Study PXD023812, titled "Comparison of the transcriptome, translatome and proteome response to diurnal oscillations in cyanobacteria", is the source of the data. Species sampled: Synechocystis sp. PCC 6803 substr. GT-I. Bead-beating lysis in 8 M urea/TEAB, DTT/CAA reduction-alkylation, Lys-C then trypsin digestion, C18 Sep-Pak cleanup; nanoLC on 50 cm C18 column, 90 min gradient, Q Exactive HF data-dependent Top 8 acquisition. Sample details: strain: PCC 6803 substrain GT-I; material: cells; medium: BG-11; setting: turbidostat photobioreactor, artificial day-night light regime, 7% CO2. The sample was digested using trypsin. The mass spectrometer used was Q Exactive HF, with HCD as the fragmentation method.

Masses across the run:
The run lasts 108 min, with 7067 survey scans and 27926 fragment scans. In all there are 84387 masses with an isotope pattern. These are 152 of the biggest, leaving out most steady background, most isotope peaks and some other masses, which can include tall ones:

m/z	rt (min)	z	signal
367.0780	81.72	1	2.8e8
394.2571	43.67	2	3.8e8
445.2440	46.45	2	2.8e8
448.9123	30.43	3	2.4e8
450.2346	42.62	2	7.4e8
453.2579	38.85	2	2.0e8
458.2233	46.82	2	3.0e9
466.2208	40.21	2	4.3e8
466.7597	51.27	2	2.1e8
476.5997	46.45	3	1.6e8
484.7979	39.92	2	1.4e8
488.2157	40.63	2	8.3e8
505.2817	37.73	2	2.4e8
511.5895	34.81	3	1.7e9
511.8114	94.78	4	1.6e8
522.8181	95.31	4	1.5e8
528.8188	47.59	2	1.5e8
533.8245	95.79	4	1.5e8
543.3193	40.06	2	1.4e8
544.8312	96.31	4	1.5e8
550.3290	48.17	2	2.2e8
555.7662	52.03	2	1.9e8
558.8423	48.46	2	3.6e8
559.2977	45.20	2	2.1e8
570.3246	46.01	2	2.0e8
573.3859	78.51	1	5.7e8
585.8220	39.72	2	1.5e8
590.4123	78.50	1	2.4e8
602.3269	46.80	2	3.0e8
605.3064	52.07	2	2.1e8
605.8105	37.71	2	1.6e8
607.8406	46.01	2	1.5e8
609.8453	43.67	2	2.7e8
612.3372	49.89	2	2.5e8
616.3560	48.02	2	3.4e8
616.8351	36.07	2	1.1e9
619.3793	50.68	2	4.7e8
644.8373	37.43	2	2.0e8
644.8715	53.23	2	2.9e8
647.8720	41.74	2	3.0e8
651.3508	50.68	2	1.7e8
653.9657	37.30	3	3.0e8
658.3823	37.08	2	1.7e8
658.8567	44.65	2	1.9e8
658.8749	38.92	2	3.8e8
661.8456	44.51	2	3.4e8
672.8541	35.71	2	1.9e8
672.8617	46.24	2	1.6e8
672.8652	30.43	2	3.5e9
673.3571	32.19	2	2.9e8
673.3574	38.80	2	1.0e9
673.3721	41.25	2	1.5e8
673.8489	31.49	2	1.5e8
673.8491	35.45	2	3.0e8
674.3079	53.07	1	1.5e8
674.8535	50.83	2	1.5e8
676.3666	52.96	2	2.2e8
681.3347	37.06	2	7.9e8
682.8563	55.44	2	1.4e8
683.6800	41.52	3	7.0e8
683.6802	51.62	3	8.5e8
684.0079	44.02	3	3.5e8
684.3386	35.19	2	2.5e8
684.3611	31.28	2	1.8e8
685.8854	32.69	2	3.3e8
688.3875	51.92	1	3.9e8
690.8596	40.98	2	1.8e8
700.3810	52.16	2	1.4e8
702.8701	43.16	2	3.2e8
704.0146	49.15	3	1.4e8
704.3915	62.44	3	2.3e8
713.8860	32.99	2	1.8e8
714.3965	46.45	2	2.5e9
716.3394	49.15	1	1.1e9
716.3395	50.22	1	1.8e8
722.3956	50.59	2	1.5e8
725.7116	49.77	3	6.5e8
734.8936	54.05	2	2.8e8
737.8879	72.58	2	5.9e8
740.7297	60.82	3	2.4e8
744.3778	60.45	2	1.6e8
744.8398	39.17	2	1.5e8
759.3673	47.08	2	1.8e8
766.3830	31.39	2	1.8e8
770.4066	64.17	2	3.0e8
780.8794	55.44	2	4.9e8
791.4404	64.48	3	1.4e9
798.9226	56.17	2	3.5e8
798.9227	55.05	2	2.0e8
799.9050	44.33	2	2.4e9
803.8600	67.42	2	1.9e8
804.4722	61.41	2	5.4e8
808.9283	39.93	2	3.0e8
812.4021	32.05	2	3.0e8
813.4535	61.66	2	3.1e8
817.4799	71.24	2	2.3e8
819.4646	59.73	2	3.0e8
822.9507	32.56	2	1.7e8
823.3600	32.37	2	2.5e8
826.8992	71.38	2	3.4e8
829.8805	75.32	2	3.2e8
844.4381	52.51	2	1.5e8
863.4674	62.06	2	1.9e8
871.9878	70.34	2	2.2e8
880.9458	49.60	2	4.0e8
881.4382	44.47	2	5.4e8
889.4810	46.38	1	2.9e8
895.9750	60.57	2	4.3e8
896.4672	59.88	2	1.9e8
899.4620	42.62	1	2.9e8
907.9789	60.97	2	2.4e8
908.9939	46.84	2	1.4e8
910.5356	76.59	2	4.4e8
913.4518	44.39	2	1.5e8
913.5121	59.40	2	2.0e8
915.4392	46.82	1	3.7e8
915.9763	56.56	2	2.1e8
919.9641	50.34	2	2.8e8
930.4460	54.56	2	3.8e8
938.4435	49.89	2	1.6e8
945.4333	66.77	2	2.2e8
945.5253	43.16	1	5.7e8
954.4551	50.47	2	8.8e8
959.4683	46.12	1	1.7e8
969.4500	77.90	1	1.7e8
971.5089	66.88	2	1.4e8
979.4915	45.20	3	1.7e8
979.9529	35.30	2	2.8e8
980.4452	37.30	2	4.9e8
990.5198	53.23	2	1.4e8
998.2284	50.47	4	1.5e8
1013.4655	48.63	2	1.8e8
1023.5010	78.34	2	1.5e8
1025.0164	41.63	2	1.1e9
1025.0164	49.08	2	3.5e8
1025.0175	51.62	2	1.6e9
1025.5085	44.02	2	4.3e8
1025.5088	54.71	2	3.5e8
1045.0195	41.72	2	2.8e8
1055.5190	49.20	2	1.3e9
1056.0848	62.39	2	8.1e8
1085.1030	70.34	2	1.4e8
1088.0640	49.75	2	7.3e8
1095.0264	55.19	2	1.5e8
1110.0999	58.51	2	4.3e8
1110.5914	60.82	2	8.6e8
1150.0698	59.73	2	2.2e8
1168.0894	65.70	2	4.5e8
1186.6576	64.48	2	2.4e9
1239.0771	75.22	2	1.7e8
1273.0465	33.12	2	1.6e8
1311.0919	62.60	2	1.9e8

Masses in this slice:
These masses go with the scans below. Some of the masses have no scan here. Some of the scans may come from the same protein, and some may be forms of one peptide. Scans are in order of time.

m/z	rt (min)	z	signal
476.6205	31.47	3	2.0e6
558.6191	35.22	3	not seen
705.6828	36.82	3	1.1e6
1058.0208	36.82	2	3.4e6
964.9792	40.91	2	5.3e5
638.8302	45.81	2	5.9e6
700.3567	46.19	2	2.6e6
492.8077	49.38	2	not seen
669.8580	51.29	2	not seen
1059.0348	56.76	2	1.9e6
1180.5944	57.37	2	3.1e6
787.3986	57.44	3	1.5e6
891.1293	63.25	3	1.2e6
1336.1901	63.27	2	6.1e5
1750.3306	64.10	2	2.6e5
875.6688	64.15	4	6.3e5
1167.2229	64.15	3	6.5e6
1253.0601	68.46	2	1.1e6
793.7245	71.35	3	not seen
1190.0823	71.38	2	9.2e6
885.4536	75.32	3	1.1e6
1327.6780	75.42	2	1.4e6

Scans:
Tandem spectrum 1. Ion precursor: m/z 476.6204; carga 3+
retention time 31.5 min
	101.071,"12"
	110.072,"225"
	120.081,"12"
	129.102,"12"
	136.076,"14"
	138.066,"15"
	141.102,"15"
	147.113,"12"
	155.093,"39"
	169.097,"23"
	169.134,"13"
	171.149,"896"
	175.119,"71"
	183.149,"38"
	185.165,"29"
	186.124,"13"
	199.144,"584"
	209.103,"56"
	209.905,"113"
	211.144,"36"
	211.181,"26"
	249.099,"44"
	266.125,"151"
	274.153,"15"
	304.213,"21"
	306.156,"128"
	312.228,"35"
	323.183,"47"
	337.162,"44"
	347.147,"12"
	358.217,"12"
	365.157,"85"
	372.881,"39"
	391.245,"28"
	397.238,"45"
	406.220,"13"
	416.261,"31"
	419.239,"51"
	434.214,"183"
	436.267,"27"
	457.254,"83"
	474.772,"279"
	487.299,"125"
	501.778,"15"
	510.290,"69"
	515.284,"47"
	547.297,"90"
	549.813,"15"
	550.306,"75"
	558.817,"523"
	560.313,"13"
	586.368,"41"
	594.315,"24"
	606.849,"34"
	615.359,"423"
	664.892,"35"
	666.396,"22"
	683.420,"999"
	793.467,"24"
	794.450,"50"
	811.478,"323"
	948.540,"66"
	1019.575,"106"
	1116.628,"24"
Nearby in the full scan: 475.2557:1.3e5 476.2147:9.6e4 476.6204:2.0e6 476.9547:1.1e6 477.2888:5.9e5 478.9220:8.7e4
Possible sequences:
1) VVLPAHQPVAQLR (99%)
Source protein: 4-diphosphocytidyl-2-C-methyl-D-erythritol kinase (ispE, P72663)
Fragment assignments: 683.420 y6; 171.149 a2; 199.144 b2; 558.817 y10^2+; 615.359 y11^2+; 811.478 y7; 474.772 y8^2+; 110.072 imm(H); 434.214 int PAHQ; 266.125 int HQ; 306.156 int PAH; 487.299 y4; 1019.575 y9; 550.306 y10-NH3^2+; 175.119 y1; 510.290 y9^2+; 948.540 y8; 209.103 int AH; 419.239 int LPAH; 794.450 y7-NH3; 337.162 int AHQ; 586.368 y5; 372.881 y10^3+; 183.149 int LP-CO; 211.144 int LP; 312.228 b3; 664.892 y12^2+; 606.849 y11-NH3^2+; 416.261 y3; 1116.628 y10; 169.097 int PA; 666.396 y6-NH3; 141.102 int PA-CO; 501.778 y9-NH3^2+; 101.071 imm(Q)

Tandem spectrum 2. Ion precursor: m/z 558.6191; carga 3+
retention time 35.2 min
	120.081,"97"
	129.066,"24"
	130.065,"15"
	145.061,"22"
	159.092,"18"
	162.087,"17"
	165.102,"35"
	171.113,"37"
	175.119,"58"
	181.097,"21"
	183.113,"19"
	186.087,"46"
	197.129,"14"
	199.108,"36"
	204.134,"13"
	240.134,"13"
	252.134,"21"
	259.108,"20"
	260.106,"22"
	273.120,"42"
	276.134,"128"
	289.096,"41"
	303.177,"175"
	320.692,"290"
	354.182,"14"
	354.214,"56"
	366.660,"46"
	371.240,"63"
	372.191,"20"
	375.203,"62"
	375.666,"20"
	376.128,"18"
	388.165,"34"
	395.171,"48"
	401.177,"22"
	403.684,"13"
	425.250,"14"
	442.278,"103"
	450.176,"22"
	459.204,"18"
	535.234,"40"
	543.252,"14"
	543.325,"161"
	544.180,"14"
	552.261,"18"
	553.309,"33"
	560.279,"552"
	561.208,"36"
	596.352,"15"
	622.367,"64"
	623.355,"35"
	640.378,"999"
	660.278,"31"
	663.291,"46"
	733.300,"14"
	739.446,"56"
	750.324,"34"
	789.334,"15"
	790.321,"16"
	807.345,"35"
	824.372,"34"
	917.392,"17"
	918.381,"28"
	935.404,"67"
Possible sequences:
1) FQVC[+57.0215]QSGQVPTAPVR (99%)
Source protein: Sll1380 protein (sll1380, P74162)
Fragment assignments: 640.378 y6; 320.692 y6^2+; 543.325 y5; 276.134 b2; 442.278 y4; 120.081 imm(F); 935.404 b8; 622.367 y6-H2O; 371.240 y3; 375.203 b3; 175.119 y1; 739.446 y7; 354.214 y3-NH3; 186.087 int GQ; 663.291 b5; 273.120 int QSG; 289.096 int C[+57.0215]Q; 535.234 b4; 171.113 int PT-CO; 199.108 int PT; 807.345 b7; 623.355 y6-NH3; 388.165 int QVC[+57.0215]; 750.324 b6; 918.381 b8-NH3; 145.061 int SG; 401.177 int QSGQ; 260.106 int VC[+57.0215]; 181.097 int PT-H2O; 259.108 b2-NH3; 372.191 int SGQV; 376.128 int C[+57.0215]QS; 917.392 b8-H2O; 790.321 b7-NH3; 789.334 b7-H2O; 425.250 y4-NH3; 733.300 b6-NH3; 197.129 int VP

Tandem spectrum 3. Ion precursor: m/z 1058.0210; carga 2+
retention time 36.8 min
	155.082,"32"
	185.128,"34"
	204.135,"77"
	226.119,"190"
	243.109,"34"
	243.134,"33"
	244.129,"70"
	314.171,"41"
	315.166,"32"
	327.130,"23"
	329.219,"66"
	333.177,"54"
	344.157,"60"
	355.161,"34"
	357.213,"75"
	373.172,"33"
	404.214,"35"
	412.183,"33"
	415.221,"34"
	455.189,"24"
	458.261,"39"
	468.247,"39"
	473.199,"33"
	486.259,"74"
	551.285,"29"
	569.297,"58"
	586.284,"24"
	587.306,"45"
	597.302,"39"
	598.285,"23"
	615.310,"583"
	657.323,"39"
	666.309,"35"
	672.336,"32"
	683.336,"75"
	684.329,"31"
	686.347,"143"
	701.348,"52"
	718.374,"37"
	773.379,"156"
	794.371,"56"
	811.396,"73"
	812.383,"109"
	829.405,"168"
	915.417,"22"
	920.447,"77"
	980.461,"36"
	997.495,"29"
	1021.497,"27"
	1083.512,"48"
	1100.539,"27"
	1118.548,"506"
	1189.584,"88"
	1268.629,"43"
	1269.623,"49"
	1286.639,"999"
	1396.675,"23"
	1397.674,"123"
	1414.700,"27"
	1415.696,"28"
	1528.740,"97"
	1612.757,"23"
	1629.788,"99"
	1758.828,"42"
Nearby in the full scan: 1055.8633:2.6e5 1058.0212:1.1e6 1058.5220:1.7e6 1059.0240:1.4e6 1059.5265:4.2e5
Possible sequences:
1) ATALETNQPAPTFSAPNAEGK (99%)
Source protein: thioredoxin-dependent peroxiredoxin (bcp, P72697)
Fragment assignments: 1286.639 y13; 615.310 y6; 1118.548 y11; 226.119 b3-H2O; 829.405 b8; 773.379 y8; 686.347 y7; 1397.674 y14-NH3; 812.383 b8-NH3; 1629.788 y16; 1528.740 y15; 1189.584 y12; 204.135 y2; 920.447 y9; 683.336 b7-H2O; 357.213 b4; 486.259 b5; 811.396 b8-H2O; 244.129 b3; 329.219 a4; 344.157 int TNQ; 569.297 b6-H2O; 333.177 y3; 701.348 b7; 1269.623 y13-NH3; 587.306 b6; 1268.629 y13-H2O; 1758.828 y17; 314.171 int ALE; 468.247 b5-H2O; 458.261 a5; 597.302 y6-H2O; 980.461 b10-NH3; 404.214 y4; 185.128 int AL; 415.221 int TALE; 243.109 int NQ; 243.134 int LE; 473.199 int ETNQ; 412.183 int PNAE; 315.166 y3-H2O; 155.082 b2-H2O; 997.495 b10; 1415.696 y14 M+1; 1100.539 y11-H2O; 1021.497 y10; 1414.700 y14; 1396.675 y14-H2O; 1612.757 y16-NH3; 598.285 y6-NH3

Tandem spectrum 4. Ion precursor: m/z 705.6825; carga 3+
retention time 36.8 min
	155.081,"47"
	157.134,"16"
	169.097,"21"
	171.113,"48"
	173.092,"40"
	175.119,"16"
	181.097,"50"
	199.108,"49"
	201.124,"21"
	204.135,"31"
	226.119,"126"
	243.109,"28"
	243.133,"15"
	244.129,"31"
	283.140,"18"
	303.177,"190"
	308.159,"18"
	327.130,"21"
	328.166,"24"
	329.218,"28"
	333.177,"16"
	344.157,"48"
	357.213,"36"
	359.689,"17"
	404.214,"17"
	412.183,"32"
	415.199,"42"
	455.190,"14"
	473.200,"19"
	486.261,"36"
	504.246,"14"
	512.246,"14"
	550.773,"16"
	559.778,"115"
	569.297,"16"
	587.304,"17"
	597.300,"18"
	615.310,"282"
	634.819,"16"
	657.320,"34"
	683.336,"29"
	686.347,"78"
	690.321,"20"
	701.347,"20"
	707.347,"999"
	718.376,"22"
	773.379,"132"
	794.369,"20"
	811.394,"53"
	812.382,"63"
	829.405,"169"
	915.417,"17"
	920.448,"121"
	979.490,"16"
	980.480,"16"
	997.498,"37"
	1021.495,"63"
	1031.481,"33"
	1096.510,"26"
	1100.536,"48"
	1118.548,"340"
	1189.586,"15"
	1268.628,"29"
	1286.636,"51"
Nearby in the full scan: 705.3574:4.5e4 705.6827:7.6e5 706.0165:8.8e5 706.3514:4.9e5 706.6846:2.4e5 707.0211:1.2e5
The same neutral mass as scan 3, in a different charge state and at about the same time. Shared peaks include that scan's y6, y7, y8, y9, y10, y11, y12 and y13.
Possible sequences:
1) ATALETNQPAPTFSAPNAEGK (99%)
Source protein: thioredoxin-dependent peroxiredoxin (bcp, P72697)
Fragment assignments: 1118.548 y11; 615.310 y6; 829.405 b8; 773.379 y8; 226.119 b3-H2O; 920.448 y9; 559.778 y11^2+; 686.347 y7; 812.382 b8-NH3; 1021.495 y10; 811.394 b8-H2O; 1286.636 y13; 181.097 int PT-H2O; 199.108 int PT; 344.157 int TNQ; 171.113 int PT-CO; 1100.536 y11-H2O; 155.081 b2-H2O; 173.092 b2; 997.498 b10; 357.213 b4; 412.183 int PNAE; 244.129 b3; 204.135 y2; 683.336 b7-H2O; 1268.628 y13-H2O; 329.218 a4; 243.109 int NQ; 169.097 int PA; 701.347 b7; 473.200 int ETNQ; 308.159 y6^2+; 597.300 y6-H2O; 283.140 int APN; 587.304 b6; 404.214 y4; 569.297 b6-H2O; 634.819 y13-H2O^2+; 333.177 y3; 550.773 y11-H2O^2+; 979.490 b10-H2O; 243.133 int LE; 1189.586 y12; 504.246 int PTFSA

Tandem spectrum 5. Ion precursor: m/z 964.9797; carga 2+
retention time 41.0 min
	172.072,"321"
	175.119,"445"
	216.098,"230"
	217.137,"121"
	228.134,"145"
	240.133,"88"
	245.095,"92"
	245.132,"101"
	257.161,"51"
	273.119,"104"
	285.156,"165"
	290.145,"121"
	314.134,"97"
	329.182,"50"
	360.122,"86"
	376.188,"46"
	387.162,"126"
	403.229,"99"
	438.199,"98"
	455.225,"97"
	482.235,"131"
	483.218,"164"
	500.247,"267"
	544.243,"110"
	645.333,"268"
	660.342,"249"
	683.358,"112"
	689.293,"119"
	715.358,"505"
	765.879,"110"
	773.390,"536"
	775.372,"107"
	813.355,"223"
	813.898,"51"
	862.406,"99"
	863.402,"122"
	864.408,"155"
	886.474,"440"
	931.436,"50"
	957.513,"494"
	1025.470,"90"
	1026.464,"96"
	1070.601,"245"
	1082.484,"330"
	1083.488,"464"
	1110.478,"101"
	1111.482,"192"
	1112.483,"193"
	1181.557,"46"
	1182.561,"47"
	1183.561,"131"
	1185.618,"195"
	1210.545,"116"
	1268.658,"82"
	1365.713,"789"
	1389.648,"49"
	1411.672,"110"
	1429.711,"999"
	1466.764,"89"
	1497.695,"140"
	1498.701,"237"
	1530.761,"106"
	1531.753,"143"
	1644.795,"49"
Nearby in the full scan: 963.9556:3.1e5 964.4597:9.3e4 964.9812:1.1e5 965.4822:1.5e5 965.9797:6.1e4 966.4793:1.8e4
Possible sequences:
1) GNINTPM[+15.9949]DLAIQNQIDR (99%)
Source protein: Probable phosphoketolase (slr0453, P74690)
Fragment assignments: 1429.711 y12; 1365.713 y12-CH4SO; 773.390 y6; 715.358 y12^2+; 957.513 y8; 175.119 y1; 886.474 y7; 172.072 b2; 645.333 y5; 500.247 b5; 1070.601 y9; 216.098 int NT; 1185.618 y10; 285.156 b3; 483.218 b5-NH3; 228.134 int NI; 1531.753 y13 M+1; 482.235 b5-H2O; 290.145 y2; 683.358 y12-CH4SO^2+; 544.243 int PM[+15.9949]DLA; 765.879 y13^2+; 1530.761 y13; 273.119 y2-NH3; 403.229 y3; 1026.464 b10-NH3; 245.095 int PM[+15.9949]; 1025.470 b10-H2O; 1466.764 y13-CH4SO; 360.122 int PM[+15.9949]D; 1268.658 y11-CH4SO; 813.898 y14-H2O^2+; 257.161 a3; 329.182 int INT; 1644.795 y14

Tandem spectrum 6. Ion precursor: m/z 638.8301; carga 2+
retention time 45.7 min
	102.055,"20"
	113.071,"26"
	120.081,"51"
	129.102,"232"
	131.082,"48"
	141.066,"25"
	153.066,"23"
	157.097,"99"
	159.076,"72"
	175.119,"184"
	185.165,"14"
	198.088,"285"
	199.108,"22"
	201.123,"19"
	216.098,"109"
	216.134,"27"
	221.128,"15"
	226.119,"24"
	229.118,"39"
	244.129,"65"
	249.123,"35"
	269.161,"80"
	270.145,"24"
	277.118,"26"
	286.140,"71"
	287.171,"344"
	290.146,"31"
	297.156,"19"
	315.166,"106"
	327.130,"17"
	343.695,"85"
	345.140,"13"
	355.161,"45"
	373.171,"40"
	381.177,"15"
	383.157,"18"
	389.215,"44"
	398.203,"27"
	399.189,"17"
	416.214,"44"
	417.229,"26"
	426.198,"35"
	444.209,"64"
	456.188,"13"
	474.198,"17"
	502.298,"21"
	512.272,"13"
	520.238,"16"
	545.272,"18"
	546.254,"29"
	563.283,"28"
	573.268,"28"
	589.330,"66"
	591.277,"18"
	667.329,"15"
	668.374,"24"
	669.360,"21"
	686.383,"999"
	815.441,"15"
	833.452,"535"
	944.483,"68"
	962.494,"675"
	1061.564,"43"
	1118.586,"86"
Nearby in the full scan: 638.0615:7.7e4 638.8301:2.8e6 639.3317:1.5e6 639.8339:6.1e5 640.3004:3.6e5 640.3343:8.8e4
Possible sequences:
1) ASGVEFPSLVDR (99%)
Source protein: D-alanine--D-alanine ligase (ddl, P73632)
Fragment assignments: 686.383 y6; 962.494 y8; 833.452 y7; 287.171 a4; 198.088 b3-H2O; 129.102 int GV-CO; 175.119 y1; 216.098 b3; 315.166 b4; 157.097 int GV; 1118.586 y10; 343.695 y6^2+; 159.076 b2; 286.140 int GVE; 944.483 y8-H2O; 589.330 y5; 244.129 int SGV; 444.209 b5; 120.081 imm(F); 131.082 a2; 416.214 a5; 389.215 y3; 1061.564 y9; 373.171 int SGVE; 229.118 int VE; 426.198 b5-H2O; 249.123 int EF-CO; 290.146 y2; 573.268 b6-H2O; 563.283 a6; 417.229 y7^2+; 277.118 int EF; 141.066 b2-H2O; 226.119 int SGV-H2O; 668.374 y6-H2O; 502.298 y4; 669.360 y6-NH3; 102.055 imm(E); 297.156 b4-H2O; 201.123 int SL; 591.277 b6; 815.441 y7-H2O; 512.272 int PSLVD

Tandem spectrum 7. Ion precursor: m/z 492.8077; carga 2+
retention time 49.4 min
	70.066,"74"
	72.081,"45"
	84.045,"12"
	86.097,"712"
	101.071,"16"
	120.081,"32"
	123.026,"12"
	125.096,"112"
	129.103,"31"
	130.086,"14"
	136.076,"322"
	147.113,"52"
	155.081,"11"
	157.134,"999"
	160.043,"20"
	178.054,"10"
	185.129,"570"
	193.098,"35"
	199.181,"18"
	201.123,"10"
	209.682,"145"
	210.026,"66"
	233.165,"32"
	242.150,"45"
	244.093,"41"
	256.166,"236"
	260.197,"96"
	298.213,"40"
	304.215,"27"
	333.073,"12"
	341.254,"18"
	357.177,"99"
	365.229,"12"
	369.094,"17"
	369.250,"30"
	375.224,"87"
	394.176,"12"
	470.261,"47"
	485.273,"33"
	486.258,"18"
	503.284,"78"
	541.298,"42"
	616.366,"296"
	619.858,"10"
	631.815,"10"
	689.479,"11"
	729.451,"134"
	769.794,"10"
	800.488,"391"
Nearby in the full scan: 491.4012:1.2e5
Possible sequences:
1) ALAILQDLK (99%)
Source protein: Slr1102 protein (slr1102, P72746)
Fragment assignments: 157.134 a2; 86.097 imm(L/I); 185.129 b2; 800.488 y7; 616.366 y5; 256.166 b3; 729.451 y6; 357.177 int LQD; 260.197 y2; 375.224 y3; 503.284 y4; 147.113 y1; 470.261 int ILQD; 242.150 int LQ; 244.093 int QD; 298.213 int LAI; 485.273 y4-H2O; 129.103 y1-H2O; 369.250 b4; 341.254 a4; 486.258 y4-NH3; 101.071 imm(Q); 130.086 y1-NH3; 365.229 y6^2+; 84.045 imm(Q-NH3)

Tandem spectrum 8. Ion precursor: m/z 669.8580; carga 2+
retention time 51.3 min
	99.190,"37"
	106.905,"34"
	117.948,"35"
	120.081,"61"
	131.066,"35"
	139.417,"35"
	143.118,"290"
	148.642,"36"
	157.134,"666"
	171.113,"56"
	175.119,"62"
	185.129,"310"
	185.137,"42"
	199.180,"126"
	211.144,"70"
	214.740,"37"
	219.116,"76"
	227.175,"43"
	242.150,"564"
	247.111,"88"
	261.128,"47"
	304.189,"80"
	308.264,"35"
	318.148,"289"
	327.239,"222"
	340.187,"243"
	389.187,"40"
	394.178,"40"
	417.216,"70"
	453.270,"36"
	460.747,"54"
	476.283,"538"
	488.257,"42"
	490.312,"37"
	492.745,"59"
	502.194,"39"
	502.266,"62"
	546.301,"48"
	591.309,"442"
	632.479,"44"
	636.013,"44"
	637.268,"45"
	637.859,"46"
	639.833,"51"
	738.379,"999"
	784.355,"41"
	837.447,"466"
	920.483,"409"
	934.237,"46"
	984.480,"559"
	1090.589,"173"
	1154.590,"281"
Possible sequences: not identified

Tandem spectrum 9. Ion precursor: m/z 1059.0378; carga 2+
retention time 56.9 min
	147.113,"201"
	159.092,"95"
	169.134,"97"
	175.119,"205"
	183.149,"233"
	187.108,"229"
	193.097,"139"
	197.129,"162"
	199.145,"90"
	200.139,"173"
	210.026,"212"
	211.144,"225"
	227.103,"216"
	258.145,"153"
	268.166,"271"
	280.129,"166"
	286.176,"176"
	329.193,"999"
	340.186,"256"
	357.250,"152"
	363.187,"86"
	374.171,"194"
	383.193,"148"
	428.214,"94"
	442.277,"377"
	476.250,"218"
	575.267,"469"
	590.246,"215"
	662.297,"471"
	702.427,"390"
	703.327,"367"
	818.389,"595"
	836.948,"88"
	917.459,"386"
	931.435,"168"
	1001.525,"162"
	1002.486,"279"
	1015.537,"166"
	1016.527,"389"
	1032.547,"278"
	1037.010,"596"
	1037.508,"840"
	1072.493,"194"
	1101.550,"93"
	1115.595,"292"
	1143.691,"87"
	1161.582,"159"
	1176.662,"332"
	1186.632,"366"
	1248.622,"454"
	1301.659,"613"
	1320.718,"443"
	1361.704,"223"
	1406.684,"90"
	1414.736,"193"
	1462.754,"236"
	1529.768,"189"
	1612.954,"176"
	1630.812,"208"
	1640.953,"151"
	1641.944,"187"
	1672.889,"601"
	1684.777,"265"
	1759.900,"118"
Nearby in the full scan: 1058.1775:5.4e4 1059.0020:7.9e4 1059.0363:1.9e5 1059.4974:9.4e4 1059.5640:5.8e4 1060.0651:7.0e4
Possible sequences:
1) LPEFTDLN[+0.9840]AVVVGVSPDSEK (99%)
Source protein: thioredoxin-dependent peroxiredoxin (bcp, P72697)
Fragment assignments: 1301.659 y13; 818.389 y8; 662.297 y6; 575.267 y5; 1016.527 y10; 917.459 y9; 703.327 b6; 1186.632 y12; 1115.595 y11; 1002.486 b9; 340.186 b3; 183.149 a2; 211.144 b2; 590.246 int PEFTD; 1630.812 y16; 147.113 y1; 374.171 int PEF; 1414.736 y14; 1529.768 y15; 931.435 b8; 258.145 y2-H2O; 1101.550 b10; 363.187 y3

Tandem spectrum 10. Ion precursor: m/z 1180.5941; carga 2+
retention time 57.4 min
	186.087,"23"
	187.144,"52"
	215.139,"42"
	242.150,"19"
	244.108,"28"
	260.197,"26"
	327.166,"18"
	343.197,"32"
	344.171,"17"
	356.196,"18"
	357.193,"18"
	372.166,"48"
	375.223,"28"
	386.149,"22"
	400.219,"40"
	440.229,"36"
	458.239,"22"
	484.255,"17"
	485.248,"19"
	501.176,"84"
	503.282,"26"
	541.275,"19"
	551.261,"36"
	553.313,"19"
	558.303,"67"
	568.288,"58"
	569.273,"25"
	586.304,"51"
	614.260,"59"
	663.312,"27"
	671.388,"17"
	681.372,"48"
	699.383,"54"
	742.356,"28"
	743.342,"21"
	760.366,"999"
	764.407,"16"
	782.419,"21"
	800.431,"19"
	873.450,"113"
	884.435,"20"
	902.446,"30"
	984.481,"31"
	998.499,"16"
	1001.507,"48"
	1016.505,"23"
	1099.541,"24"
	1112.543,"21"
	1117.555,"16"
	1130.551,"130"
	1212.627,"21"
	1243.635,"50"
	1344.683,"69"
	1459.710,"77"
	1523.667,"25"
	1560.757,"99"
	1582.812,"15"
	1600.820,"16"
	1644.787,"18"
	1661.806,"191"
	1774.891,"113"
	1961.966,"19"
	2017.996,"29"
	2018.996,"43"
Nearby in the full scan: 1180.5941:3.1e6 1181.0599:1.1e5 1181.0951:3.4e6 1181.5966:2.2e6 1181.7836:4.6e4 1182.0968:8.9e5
Possible sequences:
1) TLQGWLTTDTIEQIPC[+57.0215]QDLK (99%)
Source protein: Sll1380 protein (sll1380, P74162)
Fragment assignments: 760.366 y6; 1661.806 y14; 1130.551 y9; 873.450 y7; 1774.891 y15; 1560.757 y13; 501.176 int PC[+57.0215]QD; 1459.710 y12; 1344.683 y11; 558.303 a5; 614.260 int PC[+57.0215]QDL; 568.288 b5-H2O; 699.383 b6; 187.144 a2; 586.304 b5; 1243.635 y10; 681.372 b6-H2O; 1001.507 y8; 372.166 int QGW; 2018.996 y17 M+1; 215.139 b2; 400.219 b4; 343.197 b3; 984.481 y8-NH3; 2017.996 y17; 742.356 y6-H2O; 375.223 y3; 244.108 int GW; 663.312 y5; 503.282 y4; 260.197 y2; 569.273 b5-NH3; 1099.541 b10-H2O; 186.087 int QG; 1016.505 b9; 386.149 int PC[+57.0215]Q; 458.239 int GWLT; 782.419 b7-H2O; 743.342 y6-NH3; 1212.627 b11-H2O; 1112.543 y9-H2O; 485.248 int LQGW; 800.431 b7; 242.150 int LQ; 357.193 int GWL; 1644.787 y14-NH3; 671.388 a6; 998.499 b9-H2O; 1600.820 b14; 1117.555 b10; 1582.812 b14-H2O

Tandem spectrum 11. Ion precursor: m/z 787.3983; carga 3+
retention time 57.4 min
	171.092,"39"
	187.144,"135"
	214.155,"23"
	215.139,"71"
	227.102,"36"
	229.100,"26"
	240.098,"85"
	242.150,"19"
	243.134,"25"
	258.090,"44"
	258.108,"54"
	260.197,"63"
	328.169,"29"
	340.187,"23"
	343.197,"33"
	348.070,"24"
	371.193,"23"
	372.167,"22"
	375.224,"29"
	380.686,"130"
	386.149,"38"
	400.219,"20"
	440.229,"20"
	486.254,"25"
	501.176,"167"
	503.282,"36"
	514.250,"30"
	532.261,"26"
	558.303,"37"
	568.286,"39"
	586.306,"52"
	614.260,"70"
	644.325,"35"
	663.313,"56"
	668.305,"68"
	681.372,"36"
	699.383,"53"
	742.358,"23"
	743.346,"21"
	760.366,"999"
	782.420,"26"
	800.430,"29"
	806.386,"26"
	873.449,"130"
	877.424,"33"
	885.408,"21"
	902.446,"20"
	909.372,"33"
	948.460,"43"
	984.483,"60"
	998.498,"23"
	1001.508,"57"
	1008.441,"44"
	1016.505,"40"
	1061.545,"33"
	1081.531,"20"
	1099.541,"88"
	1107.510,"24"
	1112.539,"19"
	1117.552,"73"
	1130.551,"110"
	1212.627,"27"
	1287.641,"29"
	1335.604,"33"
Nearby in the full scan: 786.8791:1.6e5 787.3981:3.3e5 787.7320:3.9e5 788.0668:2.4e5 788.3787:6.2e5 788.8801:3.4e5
Same neutral mass as scan 10, at another charge and at about the same time. Recurring here: that scan's y2, y3, y4, y5, y6, y7, y8 and y9.
Possible sequences:
1) TLQGWLTTDTIEQIPC[+57.0215]QDLK (99%)
Source protein: Sll1380 protein (sll1380, P74162)
Fragment assignments: 760.366 y6; 501.176 int PC[+57.0215]QD; 187.144 a2; 380.686 y6^2+; 873.449 y7; 1130.551 y9; 1099.541 b10-H2O; 240.098 int EQ-H2O; 1117.552 b10; 215.139 b2; 614.260 int PC[+57.0215]QDL; 260.197 y2; 984.483 y8-NH3; 1001.508 y8; 663.313 y5; 258.108 int EQ; 699.383 b6; 258.090 int PC[+57.0215]; 1016.505 b9; 568.286 b5-H2O; 386.149 int PC[+57.0215]Q; 681.372 b6-H2O; 503.282 y4; 343.197 b3; 375.224 y3; 800.430 b7; 1212.627 b11-H2O; 782.420 b7-H2O; 243.134 int IE; 486.254 y4-NH3; 742.358 y6-H2O; 998.498 b9-H2O; 214.155 int LQ-CO; 371.193 int IEQ; 372.167 int QGW; 743.346 y6-NH3; 400.219 b4; 242.150 int LQ; 1112.539 y9-H2O

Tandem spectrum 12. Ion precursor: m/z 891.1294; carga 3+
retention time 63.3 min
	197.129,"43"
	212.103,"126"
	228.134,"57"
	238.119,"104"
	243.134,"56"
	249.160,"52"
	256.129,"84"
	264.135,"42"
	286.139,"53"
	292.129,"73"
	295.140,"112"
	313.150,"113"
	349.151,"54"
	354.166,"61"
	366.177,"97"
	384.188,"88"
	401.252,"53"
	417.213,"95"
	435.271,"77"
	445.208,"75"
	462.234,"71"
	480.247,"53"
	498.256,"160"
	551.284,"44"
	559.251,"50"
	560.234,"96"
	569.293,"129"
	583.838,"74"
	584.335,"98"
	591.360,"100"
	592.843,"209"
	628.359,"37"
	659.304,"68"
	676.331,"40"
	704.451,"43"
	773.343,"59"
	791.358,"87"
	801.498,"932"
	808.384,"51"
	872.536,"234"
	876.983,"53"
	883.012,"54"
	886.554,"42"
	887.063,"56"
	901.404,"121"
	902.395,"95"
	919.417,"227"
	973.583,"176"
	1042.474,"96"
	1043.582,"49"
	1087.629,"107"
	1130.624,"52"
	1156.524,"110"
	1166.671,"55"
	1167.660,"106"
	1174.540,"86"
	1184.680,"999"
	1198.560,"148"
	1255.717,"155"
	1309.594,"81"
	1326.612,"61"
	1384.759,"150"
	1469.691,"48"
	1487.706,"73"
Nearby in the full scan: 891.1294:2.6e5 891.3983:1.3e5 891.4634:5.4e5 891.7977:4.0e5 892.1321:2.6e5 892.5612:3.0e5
Possible sequences:
1) QYGIDVDQPGTIEAPNTAPLGVFLR (99%)
Source protein: Probable phosphoketolase (slr0453, P74690)
Fragment assignments: 1184.680 y11; 801.498 y7; 872.536 y8; 919.417 b8; 592.843 y11^2+; 973.583 y9; 498.256 int PGTIE; 1255.717 y12; 1384.759 y13; 569.293 int PGTIEA; 212.103 int PN; 901.404 b8-H2O; 313.150 int PNT; 295.140 int PNT-H2O; 1156.524 b11-H2O; 1087.629 y10; 1167.660 y11-NH3; 238.119 int PGT-H2O; 591.360 y5; 584.335 y11-NH3^2+; 560.234 b5-NH3; 902.395 b8-NH3; 384.188 int QPGT; 791.358 b7; 1174.540 b11; 256.129 int PGT; 435.271 y3; 445.208 b4-NH3; 583.838 y11-H2O^2+; 292.129 b2; 1487.706 b14; 462.234 b4; 659.304 b6-NH3; 773.343 b7-H2O; 243.134 int IE; 1166.671 y11-H2O; 349.151 b3; 401.252 y7^2+; 876.983 y17^2+; 286.139 int GID; 559.251 b5-H2O; 1469.691 b14-H2O; 704.451 y6; 264.135 a2; 676.331 b6; 628.359 y12^2+

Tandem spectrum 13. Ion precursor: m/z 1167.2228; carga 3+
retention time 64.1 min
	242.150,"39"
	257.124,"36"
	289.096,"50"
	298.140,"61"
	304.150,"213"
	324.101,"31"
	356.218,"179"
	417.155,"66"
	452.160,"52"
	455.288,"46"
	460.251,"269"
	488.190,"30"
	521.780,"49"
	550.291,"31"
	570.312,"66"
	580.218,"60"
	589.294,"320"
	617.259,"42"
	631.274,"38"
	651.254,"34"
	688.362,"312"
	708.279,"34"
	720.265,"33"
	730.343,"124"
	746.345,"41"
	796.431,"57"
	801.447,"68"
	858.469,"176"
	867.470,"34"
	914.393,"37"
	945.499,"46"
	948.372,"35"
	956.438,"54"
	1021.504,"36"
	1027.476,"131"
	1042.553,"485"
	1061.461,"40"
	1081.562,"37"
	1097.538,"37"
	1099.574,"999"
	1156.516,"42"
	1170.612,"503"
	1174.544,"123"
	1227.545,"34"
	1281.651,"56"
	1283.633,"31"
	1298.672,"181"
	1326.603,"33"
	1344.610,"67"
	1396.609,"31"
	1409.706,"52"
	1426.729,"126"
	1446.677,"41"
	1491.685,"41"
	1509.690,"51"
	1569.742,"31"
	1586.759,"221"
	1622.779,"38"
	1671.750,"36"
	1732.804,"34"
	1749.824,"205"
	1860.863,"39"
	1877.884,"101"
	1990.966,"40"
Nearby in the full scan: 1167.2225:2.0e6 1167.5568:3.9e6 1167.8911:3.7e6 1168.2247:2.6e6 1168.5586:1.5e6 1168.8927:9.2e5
Possible sequences:
1) IIEVDC[+57.0215]PEAFSTFLQYC[+57.0215]QQAGPSGLVERPTS (99%)
Source protein: Slr0398 protein (slr0398, P74428)
Fragment assignments: 1099.574 y11; 1170.612 y12; 1042.553 y10; 589.294 y5; 688.362 y6; 460.251 y4; 1586.759 y15; 304.150 y3; 1749.824 y16; 1298.672 y13; 356.218 b3; 858.469 y8; 1027.476 b9; 1426.729 y14; 730.343 b6; 1174.544 b10; 1877.884 y17; 801.447 y7; 1344.610 b12-H2O; 417.155 int C[+57.0215]QQ; 570.312 b5; 298.140 int PEA; 580.218 int QYC[+57.0215]Q; 1281.651 y13-NH3; 956.438 b8; 452.160 int QYC[+57.0215]; 1409.706 y14-NH3; 1509.690 b13; 289.096 int C[+57.0215]Q; 521.780 y10^2+; 945.499 y9; 455.288 b4; 1491.685 b13-H2O; 1990.966 y18; 1860.863 y17-NH3; 242.150 int LQ; 1622.779 b14; 1081.562 y11-H2O; 257.124 int QQ; 1569.742 y15-NH3; 324.101 int YC[+57.0215]; 550.291 y11^2+; 488.190 int C[+57.0215]QQA

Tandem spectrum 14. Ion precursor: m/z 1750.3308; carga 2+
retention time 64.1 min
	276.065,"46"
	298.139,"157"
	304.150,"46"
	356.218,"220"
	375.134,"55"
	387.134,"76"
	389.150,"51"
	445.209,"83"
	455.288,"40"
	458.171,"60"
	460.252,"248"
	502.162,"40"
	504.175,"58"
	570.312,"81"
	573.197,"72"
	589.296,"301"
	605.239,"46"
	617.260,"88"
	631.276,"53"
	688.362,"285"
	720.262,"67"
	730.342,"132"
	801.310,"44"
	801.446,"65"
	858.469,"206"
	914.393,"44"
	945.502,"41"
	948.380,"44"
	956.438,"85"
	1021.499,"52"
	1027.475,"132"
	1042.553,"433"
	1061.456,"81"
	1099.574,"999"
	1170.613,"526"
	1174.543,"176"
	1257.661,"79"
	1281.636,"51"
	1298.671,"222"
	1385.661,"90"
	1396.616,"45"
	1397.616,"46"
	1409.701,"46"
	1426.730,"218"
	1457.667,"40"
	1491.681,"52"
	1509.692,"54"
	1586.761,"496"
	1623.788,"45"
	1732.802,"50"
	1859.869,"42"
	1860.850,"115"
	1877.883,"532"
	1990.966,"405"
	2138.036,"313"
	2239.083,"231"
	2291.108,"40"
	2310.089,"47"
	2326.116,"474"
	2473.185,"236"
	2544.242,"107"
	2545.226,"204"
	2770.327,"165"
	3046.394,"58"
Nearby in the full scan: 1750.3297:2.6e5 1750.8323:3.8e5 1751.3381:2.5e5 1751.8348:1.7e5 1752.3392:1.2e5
Same neutral mass as scan 13, at another charge and at about the same time. The peaks in common include scan 13's y10, y11, y12, y13, y14, y15, y17 and y18.
Possible sequences:
1) IIEVDC[+57.0215]PEAFSTFLQYC[+57.0215]QQAGPSGLVERPTS (99%)
Source protein: Slr0398 protein (slr0398, P74428)
Fragment assignments: 1099.574 y11; 1877.883 y17; 1170.613 y12; 1586.761 y15; 2326.116 y21; 1042.553 y10; 1990.966 y18; 2138.036 y19; 589.296 y5; 688.362 y6; 460.252 y4; 2473.185 y22; 2239.083 y20; 1298.671 y13; 356.218 b3; 1426.730 y14; 858.469 y8; 1174.543 b10; 2770.327 y25; 298.139 int PEA; 1027.475 b9; 730.342 b6; 1860.850 y17-NH3; 1385.661 y25^2+; 956.438 b8; 445.209 int PEAF; 570.312 b5; 387.134 int C[+57.0215]PE; 801.446 y7; 458.171 int C[+57.0215]PEA; 504.175 int EVDC[+57.0215]; 375.134 int VDC[+57.0215]; 1509.692 b13; 1491.681 b13-H2O; 1281.636 y13-NH3; 304.150 y3; 276.065 int DC[+57.0215]; 1409.701 y14-NH3; 1859.869 y17-H2O; 945.502 y9; 502.162 int DC[+57.0215]PE; 455.288 b4

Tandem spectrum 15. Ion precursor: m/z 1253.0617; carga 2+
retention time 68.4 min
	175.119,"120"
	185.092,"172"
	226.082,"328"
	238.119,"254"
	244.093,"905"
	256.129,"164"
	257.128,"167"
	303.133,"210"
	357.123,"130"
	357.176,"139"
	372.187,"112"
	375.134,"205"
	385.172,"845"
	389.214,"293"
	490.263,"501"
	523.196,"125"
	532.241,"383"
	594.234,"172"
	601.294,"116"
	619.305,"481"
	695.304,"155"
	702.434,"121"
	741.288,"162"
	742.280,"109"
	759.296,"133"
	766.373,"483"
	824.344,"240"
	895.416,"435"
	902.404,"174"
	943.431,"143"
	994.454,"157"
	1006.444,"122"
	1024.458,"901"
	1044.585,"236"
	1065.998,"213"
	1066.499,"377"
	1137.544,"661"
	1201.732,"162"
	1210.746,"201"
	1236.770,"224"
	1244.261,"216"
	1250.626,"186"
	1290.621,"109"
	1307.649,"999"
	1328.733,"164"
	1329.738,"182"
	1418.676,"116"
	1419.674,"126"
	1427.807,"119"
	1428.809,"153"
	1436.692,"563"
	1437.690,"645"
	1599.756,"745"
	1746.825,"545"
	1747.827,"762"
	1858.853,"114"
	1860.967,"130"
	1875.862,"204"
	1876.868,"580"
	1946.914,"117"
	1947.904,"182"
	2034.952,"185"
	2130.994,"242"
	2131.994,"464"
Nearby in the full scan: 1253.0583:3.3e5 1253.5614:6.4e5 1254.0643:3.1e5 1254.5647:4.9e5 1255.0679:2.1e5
Possible sequences:
1) ENMPSAEFYEGLIEEFETNQK (99%)
Source protein: Slr1618 protein (slr1618, P72896)
Fragment assignments: 1307.649 y11; 244.093 b2; 1024.458 y8; 385.172 int PSAE; 1747.827 y14 M+1; 1599.756 y13; 1137.544 y9; 1437.690 y12 M+1; 1436.692 y12; 1746.825 y14; 490.263 y4; 766.373 y6; 619.305 y5; 2131.994 y18 M+1; 895.416 y7; 532.241 int PSAEF; 1066.499 y18^2+ M+1; 226.082 b2-H2O; 389.214 y3; 238.119 int PSA-H2O; 2130.994 y18; 1065.998 y18^2+; 375.134 b3; 1875.862 y15; 1250.626 y10; 1947.904 y16 M+1; 185.092 int PS; 256.129 int PSA; 741.288 b7-H2O; 695.304 int PSAEFY; 759.296 b7; 357.123 b3-H2O; 1419.674 y12-NH3; 1006.444 y8-H2O; 1946.914 y16; 1418.676 y12-H2O; 601.294 y5-H2O; 1858.853 y15-NH3; 372.187 y3-NH3; 1290.621 y11-NH3

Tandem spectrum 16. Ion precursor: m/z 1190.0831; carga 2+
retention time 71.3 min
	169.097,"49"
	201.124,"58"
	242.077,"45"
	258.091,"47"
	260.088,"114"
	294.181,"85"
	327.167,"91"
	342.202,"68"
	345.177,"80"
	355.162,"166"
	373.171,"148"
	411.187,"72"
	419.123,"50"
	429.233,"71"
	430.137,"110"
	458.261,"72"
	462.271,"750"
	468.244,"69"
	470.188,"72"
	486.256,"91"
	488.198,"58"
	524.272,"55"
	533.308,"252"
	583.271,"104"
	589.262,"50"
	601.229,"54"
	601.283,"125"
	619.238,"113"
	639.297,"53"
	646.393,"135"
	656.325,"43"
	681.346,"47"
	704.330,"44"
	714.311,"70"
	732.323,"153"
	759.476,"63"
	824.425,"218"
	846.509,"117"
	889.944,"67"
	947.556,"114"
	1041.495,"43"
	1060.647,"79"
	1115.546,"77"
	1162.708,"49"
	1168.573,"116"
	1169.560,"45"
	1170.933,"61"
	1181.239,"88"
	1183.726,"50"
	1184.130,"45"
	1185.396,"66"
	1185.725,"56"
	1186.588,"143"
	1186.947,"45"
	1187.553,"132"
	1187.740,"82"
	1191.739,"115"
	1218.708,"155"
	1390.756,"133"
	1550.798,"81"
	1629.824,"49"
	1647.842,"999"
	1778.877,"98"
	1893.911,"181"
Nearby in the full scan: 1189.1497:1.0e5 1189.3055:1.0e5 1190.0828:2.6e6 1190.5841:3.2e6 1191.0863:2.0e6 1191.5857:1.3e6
Possible sequences:
1) GDSLLDMPC[+57.0215]GDGTLTSLLAPAFK (99%)
Source protein: Slr1618 protein (slr1618, P72896)
Fragment assignments: 1647.842 y16; 462.271 y4; 533.308 y5; 824.425 y16^2+; 1893.911 y18; 355.162 b4-H2O; 1218.708 y12; 732.323 b7; 373.171 b4; 646.393 y6; 1390.756 y14; 601.283 b6; 846.509 y8; 947.556 y9; 260.088 b3; 430.137 int PC[+57.0215]GD; 583.271 b6-H2O; 1778.877 y17; 486.256 b5; 294.181 y2; 1550.798 y15; 345.177 a4; 1060.647 y10; 458.261 a5; 429.233 int DSLL; 714.311 b7-H2O; 468.244 b5-H2O; 342.202 int LLD; 889.944 y17^2+; 759.476 y7; 201.124 int SL; 169.097 int AP; 1629.824 y16-H2O; 258.091 int PC[+57.0215]; 242.077 b3-H2O; 704.330 a7

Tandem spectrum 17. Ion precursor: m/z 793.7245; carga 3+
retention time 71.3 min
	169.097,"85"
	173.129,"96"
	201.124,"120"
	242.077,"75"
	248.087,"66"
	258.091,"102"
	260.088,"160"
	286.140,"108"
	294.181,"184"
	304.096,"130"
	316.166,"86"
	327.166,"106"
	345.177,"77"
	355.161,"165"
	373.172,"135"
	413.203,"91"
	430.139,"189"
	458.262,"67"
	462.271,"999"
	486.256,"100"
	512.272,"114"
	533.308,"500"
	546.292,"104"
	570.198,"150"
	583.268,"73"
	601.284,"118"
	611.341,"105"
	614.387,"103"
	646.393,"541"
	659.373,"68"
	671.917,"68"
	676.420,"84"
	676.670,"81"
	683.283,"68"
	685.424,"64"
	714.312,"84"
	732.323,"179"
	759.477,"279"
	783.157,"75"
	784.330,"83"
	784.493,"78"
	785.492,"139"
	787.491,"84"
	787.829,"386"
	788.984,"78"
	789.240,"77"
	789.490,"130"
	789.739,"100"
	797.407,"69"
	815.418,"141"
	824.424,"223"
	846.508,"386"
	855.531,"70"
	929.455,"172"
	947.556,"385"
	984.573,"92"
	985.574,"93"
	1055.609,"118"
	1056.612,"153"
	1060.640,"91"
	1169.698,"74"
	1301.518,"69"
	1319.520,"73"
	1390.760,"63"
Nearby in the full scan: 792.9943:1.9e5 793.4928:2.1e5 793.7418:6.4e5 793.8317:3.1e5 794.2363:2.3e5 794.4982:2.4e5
The same neutral mass as scan 16, in a different charge state and at about the same time. The peaks in common include that scan's y5, y6, y7, y8, y9, y10, y14 and y16^2+.
Possible sequences:
1) GDSLLDMPC[+57.0215]GDGTLTSLLAPAFK (99%)
Source protein: Slr1618 protein (slr1618, P72896)
Fragment assignments: 462.271 y4; 646.393 y6; 533.308 y5; 846.508 y8; 947.556 y9; 759.477 y7; 824.424 y16^2+; 430.139 int PC[+57.0215]GD; 294.181 y2; 732.323 b7; 355.161 b4-H2O; 260.088 b3; 815.418 y16-H2O^2+; 373.172 b4; 201.124 int SL; 601.284 b6; 258.091 int PC[+57.0215]; 486.256 b5; 173.129 int SL-CO; 1060.640 y10; 316.166 int PAF; 169.097 int AP; 714.312 b7-H2O; 345.177 a4; 242.077 b3-H2O; 1319.520 b13; 583.268 b6-H2O; 1301.518 b13-H2O; 458.262 a5; 1390.760 y14

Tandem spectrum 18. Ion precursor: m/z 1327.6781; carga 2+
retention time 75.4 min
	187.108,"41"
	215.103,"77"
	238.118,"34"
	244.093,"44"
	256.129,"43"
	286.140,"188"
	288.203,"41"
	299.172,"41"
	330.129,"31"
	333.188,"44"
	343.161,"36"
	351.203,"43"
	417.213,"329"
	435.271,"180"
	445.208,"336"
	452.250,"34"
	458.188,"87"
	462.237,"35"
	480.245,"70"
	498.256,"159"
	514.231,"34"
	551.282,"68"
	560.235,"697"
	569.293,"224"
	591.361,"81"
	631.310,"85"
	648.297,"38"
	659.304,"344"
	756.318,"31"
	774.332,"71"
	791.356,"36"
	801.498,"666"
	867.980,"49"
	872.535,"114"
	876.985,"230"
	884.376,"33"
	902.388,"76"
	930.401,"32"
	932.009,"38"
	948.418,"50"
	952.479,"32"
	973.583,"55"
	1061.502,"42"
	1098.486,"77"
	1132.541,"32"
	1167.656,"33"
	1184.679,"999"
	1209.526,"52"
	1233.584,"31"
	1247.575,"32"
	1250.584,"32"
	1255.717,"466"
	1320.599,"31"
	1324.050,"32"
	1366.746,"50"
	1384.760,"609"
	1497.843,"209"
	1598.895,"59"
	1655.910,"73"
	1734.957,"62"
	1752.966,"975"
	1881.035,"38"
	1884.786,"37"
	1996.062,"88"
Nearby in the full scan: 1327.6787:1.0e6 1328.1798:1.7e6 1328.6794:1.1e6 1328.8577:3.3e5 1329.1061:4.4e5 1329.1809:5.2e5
Against scan 12, the neutral mass is about 17.02 Da lighter. Shared peaks include scan 12's y5, y7, y8, y9, y11, y12, y13 and y17^2+. Shifted by that mass: that scan's b4 to 445.208, b6 to 659.304, b7 to 774.332, b8 to 902.388.
Possible sequences:
1) [-17.0265]-QYGIDVDQPGTIEAPNTAPLGVFLR (99%)
Source protein: Probable phosphoketolase (slr0453, P74690)
Fragment assignments: 1184.679 y11; 1752.966 y17; 560.235 b5; 801.498 y7; 1384.760 y13; 1255.717 y12; 659.304 b6; 445.208 b4; 417.213 a4; 876.985 y17^2+; 569.293 int PGTIEA; 1497.843 y14; 286.140 int GID; 435.271 y3; 498.256 int PGTIE; 872.535 y8; 1996.062 y19; 458.188 int DVDQ; 631.310 a6; 591.361 y5; 215.103 int DV; 902.388 b8; 1655.910 y16; 774.332 b7; 1734.957 y17-H2O; 1598.895 y15; 973.583 y9; 1366.746 y13-H2O; 867.980 y17-H2O^2+; 244.093 int DQ; 256.129 int PGT; 288.203 y2; 187.108 int DV-CO; 932.009 y18-H2O^2+; 1881.035 y18; 343.161 int VDQ; 238.118 int PGT-H2O; 1167.656 y11-NH3; 884.376 b8-H2O; 330.129 int DVD; 756.318 b7-H2O

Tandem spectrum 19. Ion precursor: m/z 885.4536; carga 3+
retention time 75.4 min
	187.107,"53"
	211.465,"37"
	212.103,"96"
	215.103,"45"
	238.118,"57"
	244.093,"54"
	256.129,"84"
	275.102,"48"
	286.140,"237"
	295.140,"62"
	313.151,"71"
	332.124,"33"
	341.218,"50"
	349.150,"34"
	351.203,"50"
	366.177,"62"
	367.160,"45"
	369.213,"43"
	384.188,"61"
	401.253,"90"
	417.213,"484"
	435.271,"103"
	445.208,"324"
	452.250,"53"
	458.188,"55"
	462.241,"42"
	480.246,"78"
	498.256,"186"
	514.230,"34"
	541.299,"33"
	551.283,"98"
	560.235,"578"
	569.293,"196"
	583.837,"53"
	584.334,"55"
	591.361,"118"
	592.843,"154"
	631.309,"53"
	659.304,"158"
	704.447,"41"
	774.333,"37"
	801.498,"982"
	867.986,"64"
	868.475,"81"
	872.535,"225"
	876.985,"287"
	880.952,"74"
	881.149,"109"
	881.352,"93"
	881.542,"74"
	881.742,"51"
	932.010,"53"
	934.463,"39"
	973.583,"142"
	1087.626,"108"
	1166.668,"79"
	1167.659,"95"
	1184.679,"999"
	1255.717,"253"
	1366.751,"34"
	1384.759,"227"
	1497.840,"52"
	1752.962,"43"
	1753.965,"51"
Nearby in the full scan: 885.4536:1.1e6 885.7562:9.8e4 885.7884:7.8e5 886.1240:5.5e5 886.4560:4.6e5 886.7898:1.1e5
The same neutral mass as scan 18, in a different charge state and at about the same time. Shared peaks include that scan's y8, y9, y11, y12, y13, y14, y17 and y17^2+.
Possible sequences:
1) [-17.0265]-QYGIDVDQPGTIEAPNTAPLGVFLR (99%)
Source protein: Probable phosphoketolase (slr0453, P74690)
Fragment assignments: 1184.679 y11; 801.498 y7; 560.235 b5; 417.213 a4; 445.208 b4; 876.985 y17^2+; 1255.717 y12; 286.140 int GID; 1384.759 y13; 872.535 y8; 569.293 int PGTIEA; 498.256 int PGTIE; 659.304 b6; 592.843 y11^2+; 973.583 y9; 591.361 y5; 1087.626 y10; 435.271 y3; 212.103 int PN; 1167.659 y11-NH3; 401.253 y7^2+; 256.129 int PGT; 868.475 y17-NH3^2+; 1166.668 y11-H2O; 313.151 int PNT; 867.986 y17-H2O^2+; 295.140 int PNT-H2O; 384.188 int QPGT; 238.118 int PGT-H2O; 584.334 y11-NH3^2+; 458.188 int DVDQ; 244.093 int DQ; 631.309 a6; 583.837 y11-H2O^2+; 932.010 y18-H2O^2+; 187.107 int DV-CO; 1497.840 y14; 1753.965 y17 M+1; 275.102 b2; 215.103 int DV; 369.213 int PGTI; 1752.962 y17; 704.447 y6; 774.333 b7; 1366.751 y13-H2O; 332.124 b3

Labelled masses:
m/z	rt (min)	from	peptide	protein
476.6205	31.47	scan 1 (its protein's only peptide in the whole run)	VVLPAHQPVAQLR	ispE (rests on one peptide)
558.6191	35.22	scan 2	FQVC[+57.0215]QSGQVPTAPVR	Sll1380 protein (P74162)
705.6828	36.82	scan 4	ATALETNQPAPTFSAPNAEGK	bcp
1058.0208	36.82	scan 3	ATALETNQPAPTFSAPNAEGK	bcp
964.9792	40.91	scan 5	GNINTPM[+15.9949]DLAIQNQIDR	slr0453
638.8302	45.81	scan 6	ASGVEFPSLVDR	ddl
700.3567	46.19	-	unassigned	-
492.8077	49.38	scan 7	ALAILQDLK	Slr1102 protein (P72746)
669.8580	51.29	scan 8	unassigned	-
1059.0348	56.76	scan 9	LPEFTDLN[+0.9840]AVVVGVSPDSEK	bcp
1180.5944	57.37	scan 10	TLQGWLTTDTIEQIPC[+57.0215]QDLK	Sll1380 protein (P74162)
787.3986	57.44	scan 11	TLQGWLTTDTIEQIPC[+57.0215]QDLK	Sll1380 protein (P74162)
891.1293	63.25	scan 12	QYGIDVDQPGTIEAPNTAPLGVFLR	slr0453
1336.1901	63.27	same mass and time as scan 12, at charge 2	QYGIDVDQPGTIEAPNTAPLGVFLR	slr0453
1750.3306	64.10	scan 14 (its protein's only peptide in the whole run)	IIEVDC[+57.0215]PEAFSTFLQYC[+57.0215]QQAGPSGLVERPTS	Slr0398 protein (P74428) (rests on one peptide)
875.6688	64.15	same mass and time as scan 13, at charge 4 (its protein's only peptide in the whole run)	IIEVDC[+57.0215]PEAFSTFLQYC[+57.0215]QQAGPSGLVERPTS	Slr0398 protein (P74428) (rests on one peptide)
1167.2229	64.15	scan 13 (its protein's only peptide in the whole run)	IIEVDC[+57.0215]PEAFSTFLQYC[+57.0215]QQAGPSGLVERPTS	Slr0398 protein (P74428) (rests on one peptide)
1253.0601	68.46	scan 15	ENMPSAEFYEGLIEEFETNQK	Slr1618 protein (P72896)
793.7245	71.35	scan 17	GDSLLDMPC[+57.0215]GDGTLTSLLAPAFK	Slr1618 protein (P72896)
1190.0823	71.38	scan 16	GDSLLDMPC[+57.0215]GDGTLTSLLAPAFK	Slr1618 protein (P72896)
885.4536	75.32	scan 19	[-17.0265]-QYGIDVDQPGTIEAPNTAPLGVFLR	slr0453
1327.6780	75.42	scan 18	[-17.0265]-QYGIDVDQPGTIEAPNTAPLGVFLR	slr0453

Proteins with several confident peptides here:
- Scans 2, 10 and 11: 2 peptides of Sll1380 protein (sll1380, P74162). These scans cover residues 80-99 and 194-208 of its 214 residues.
- Scans 3, 4 and 9: 2 peptides of thioredoxin-dependent peroxiredoxin (bcp, P72697). These scans cover residues 2-22 and 58-77 of its 160 residues.
- Scans 5, 12, 18 and 19: 2 peptides of Probable phosphoketolase (slr0453, P74690). These scans cover residues 396-420 and 736-752 of its 805 residues.
- Scans 15, 16 and 17: 2 peptides of Slr1618 protein (slr1618, P72896). These scans cover residues 42-64 and 81-101 of its 261 residues.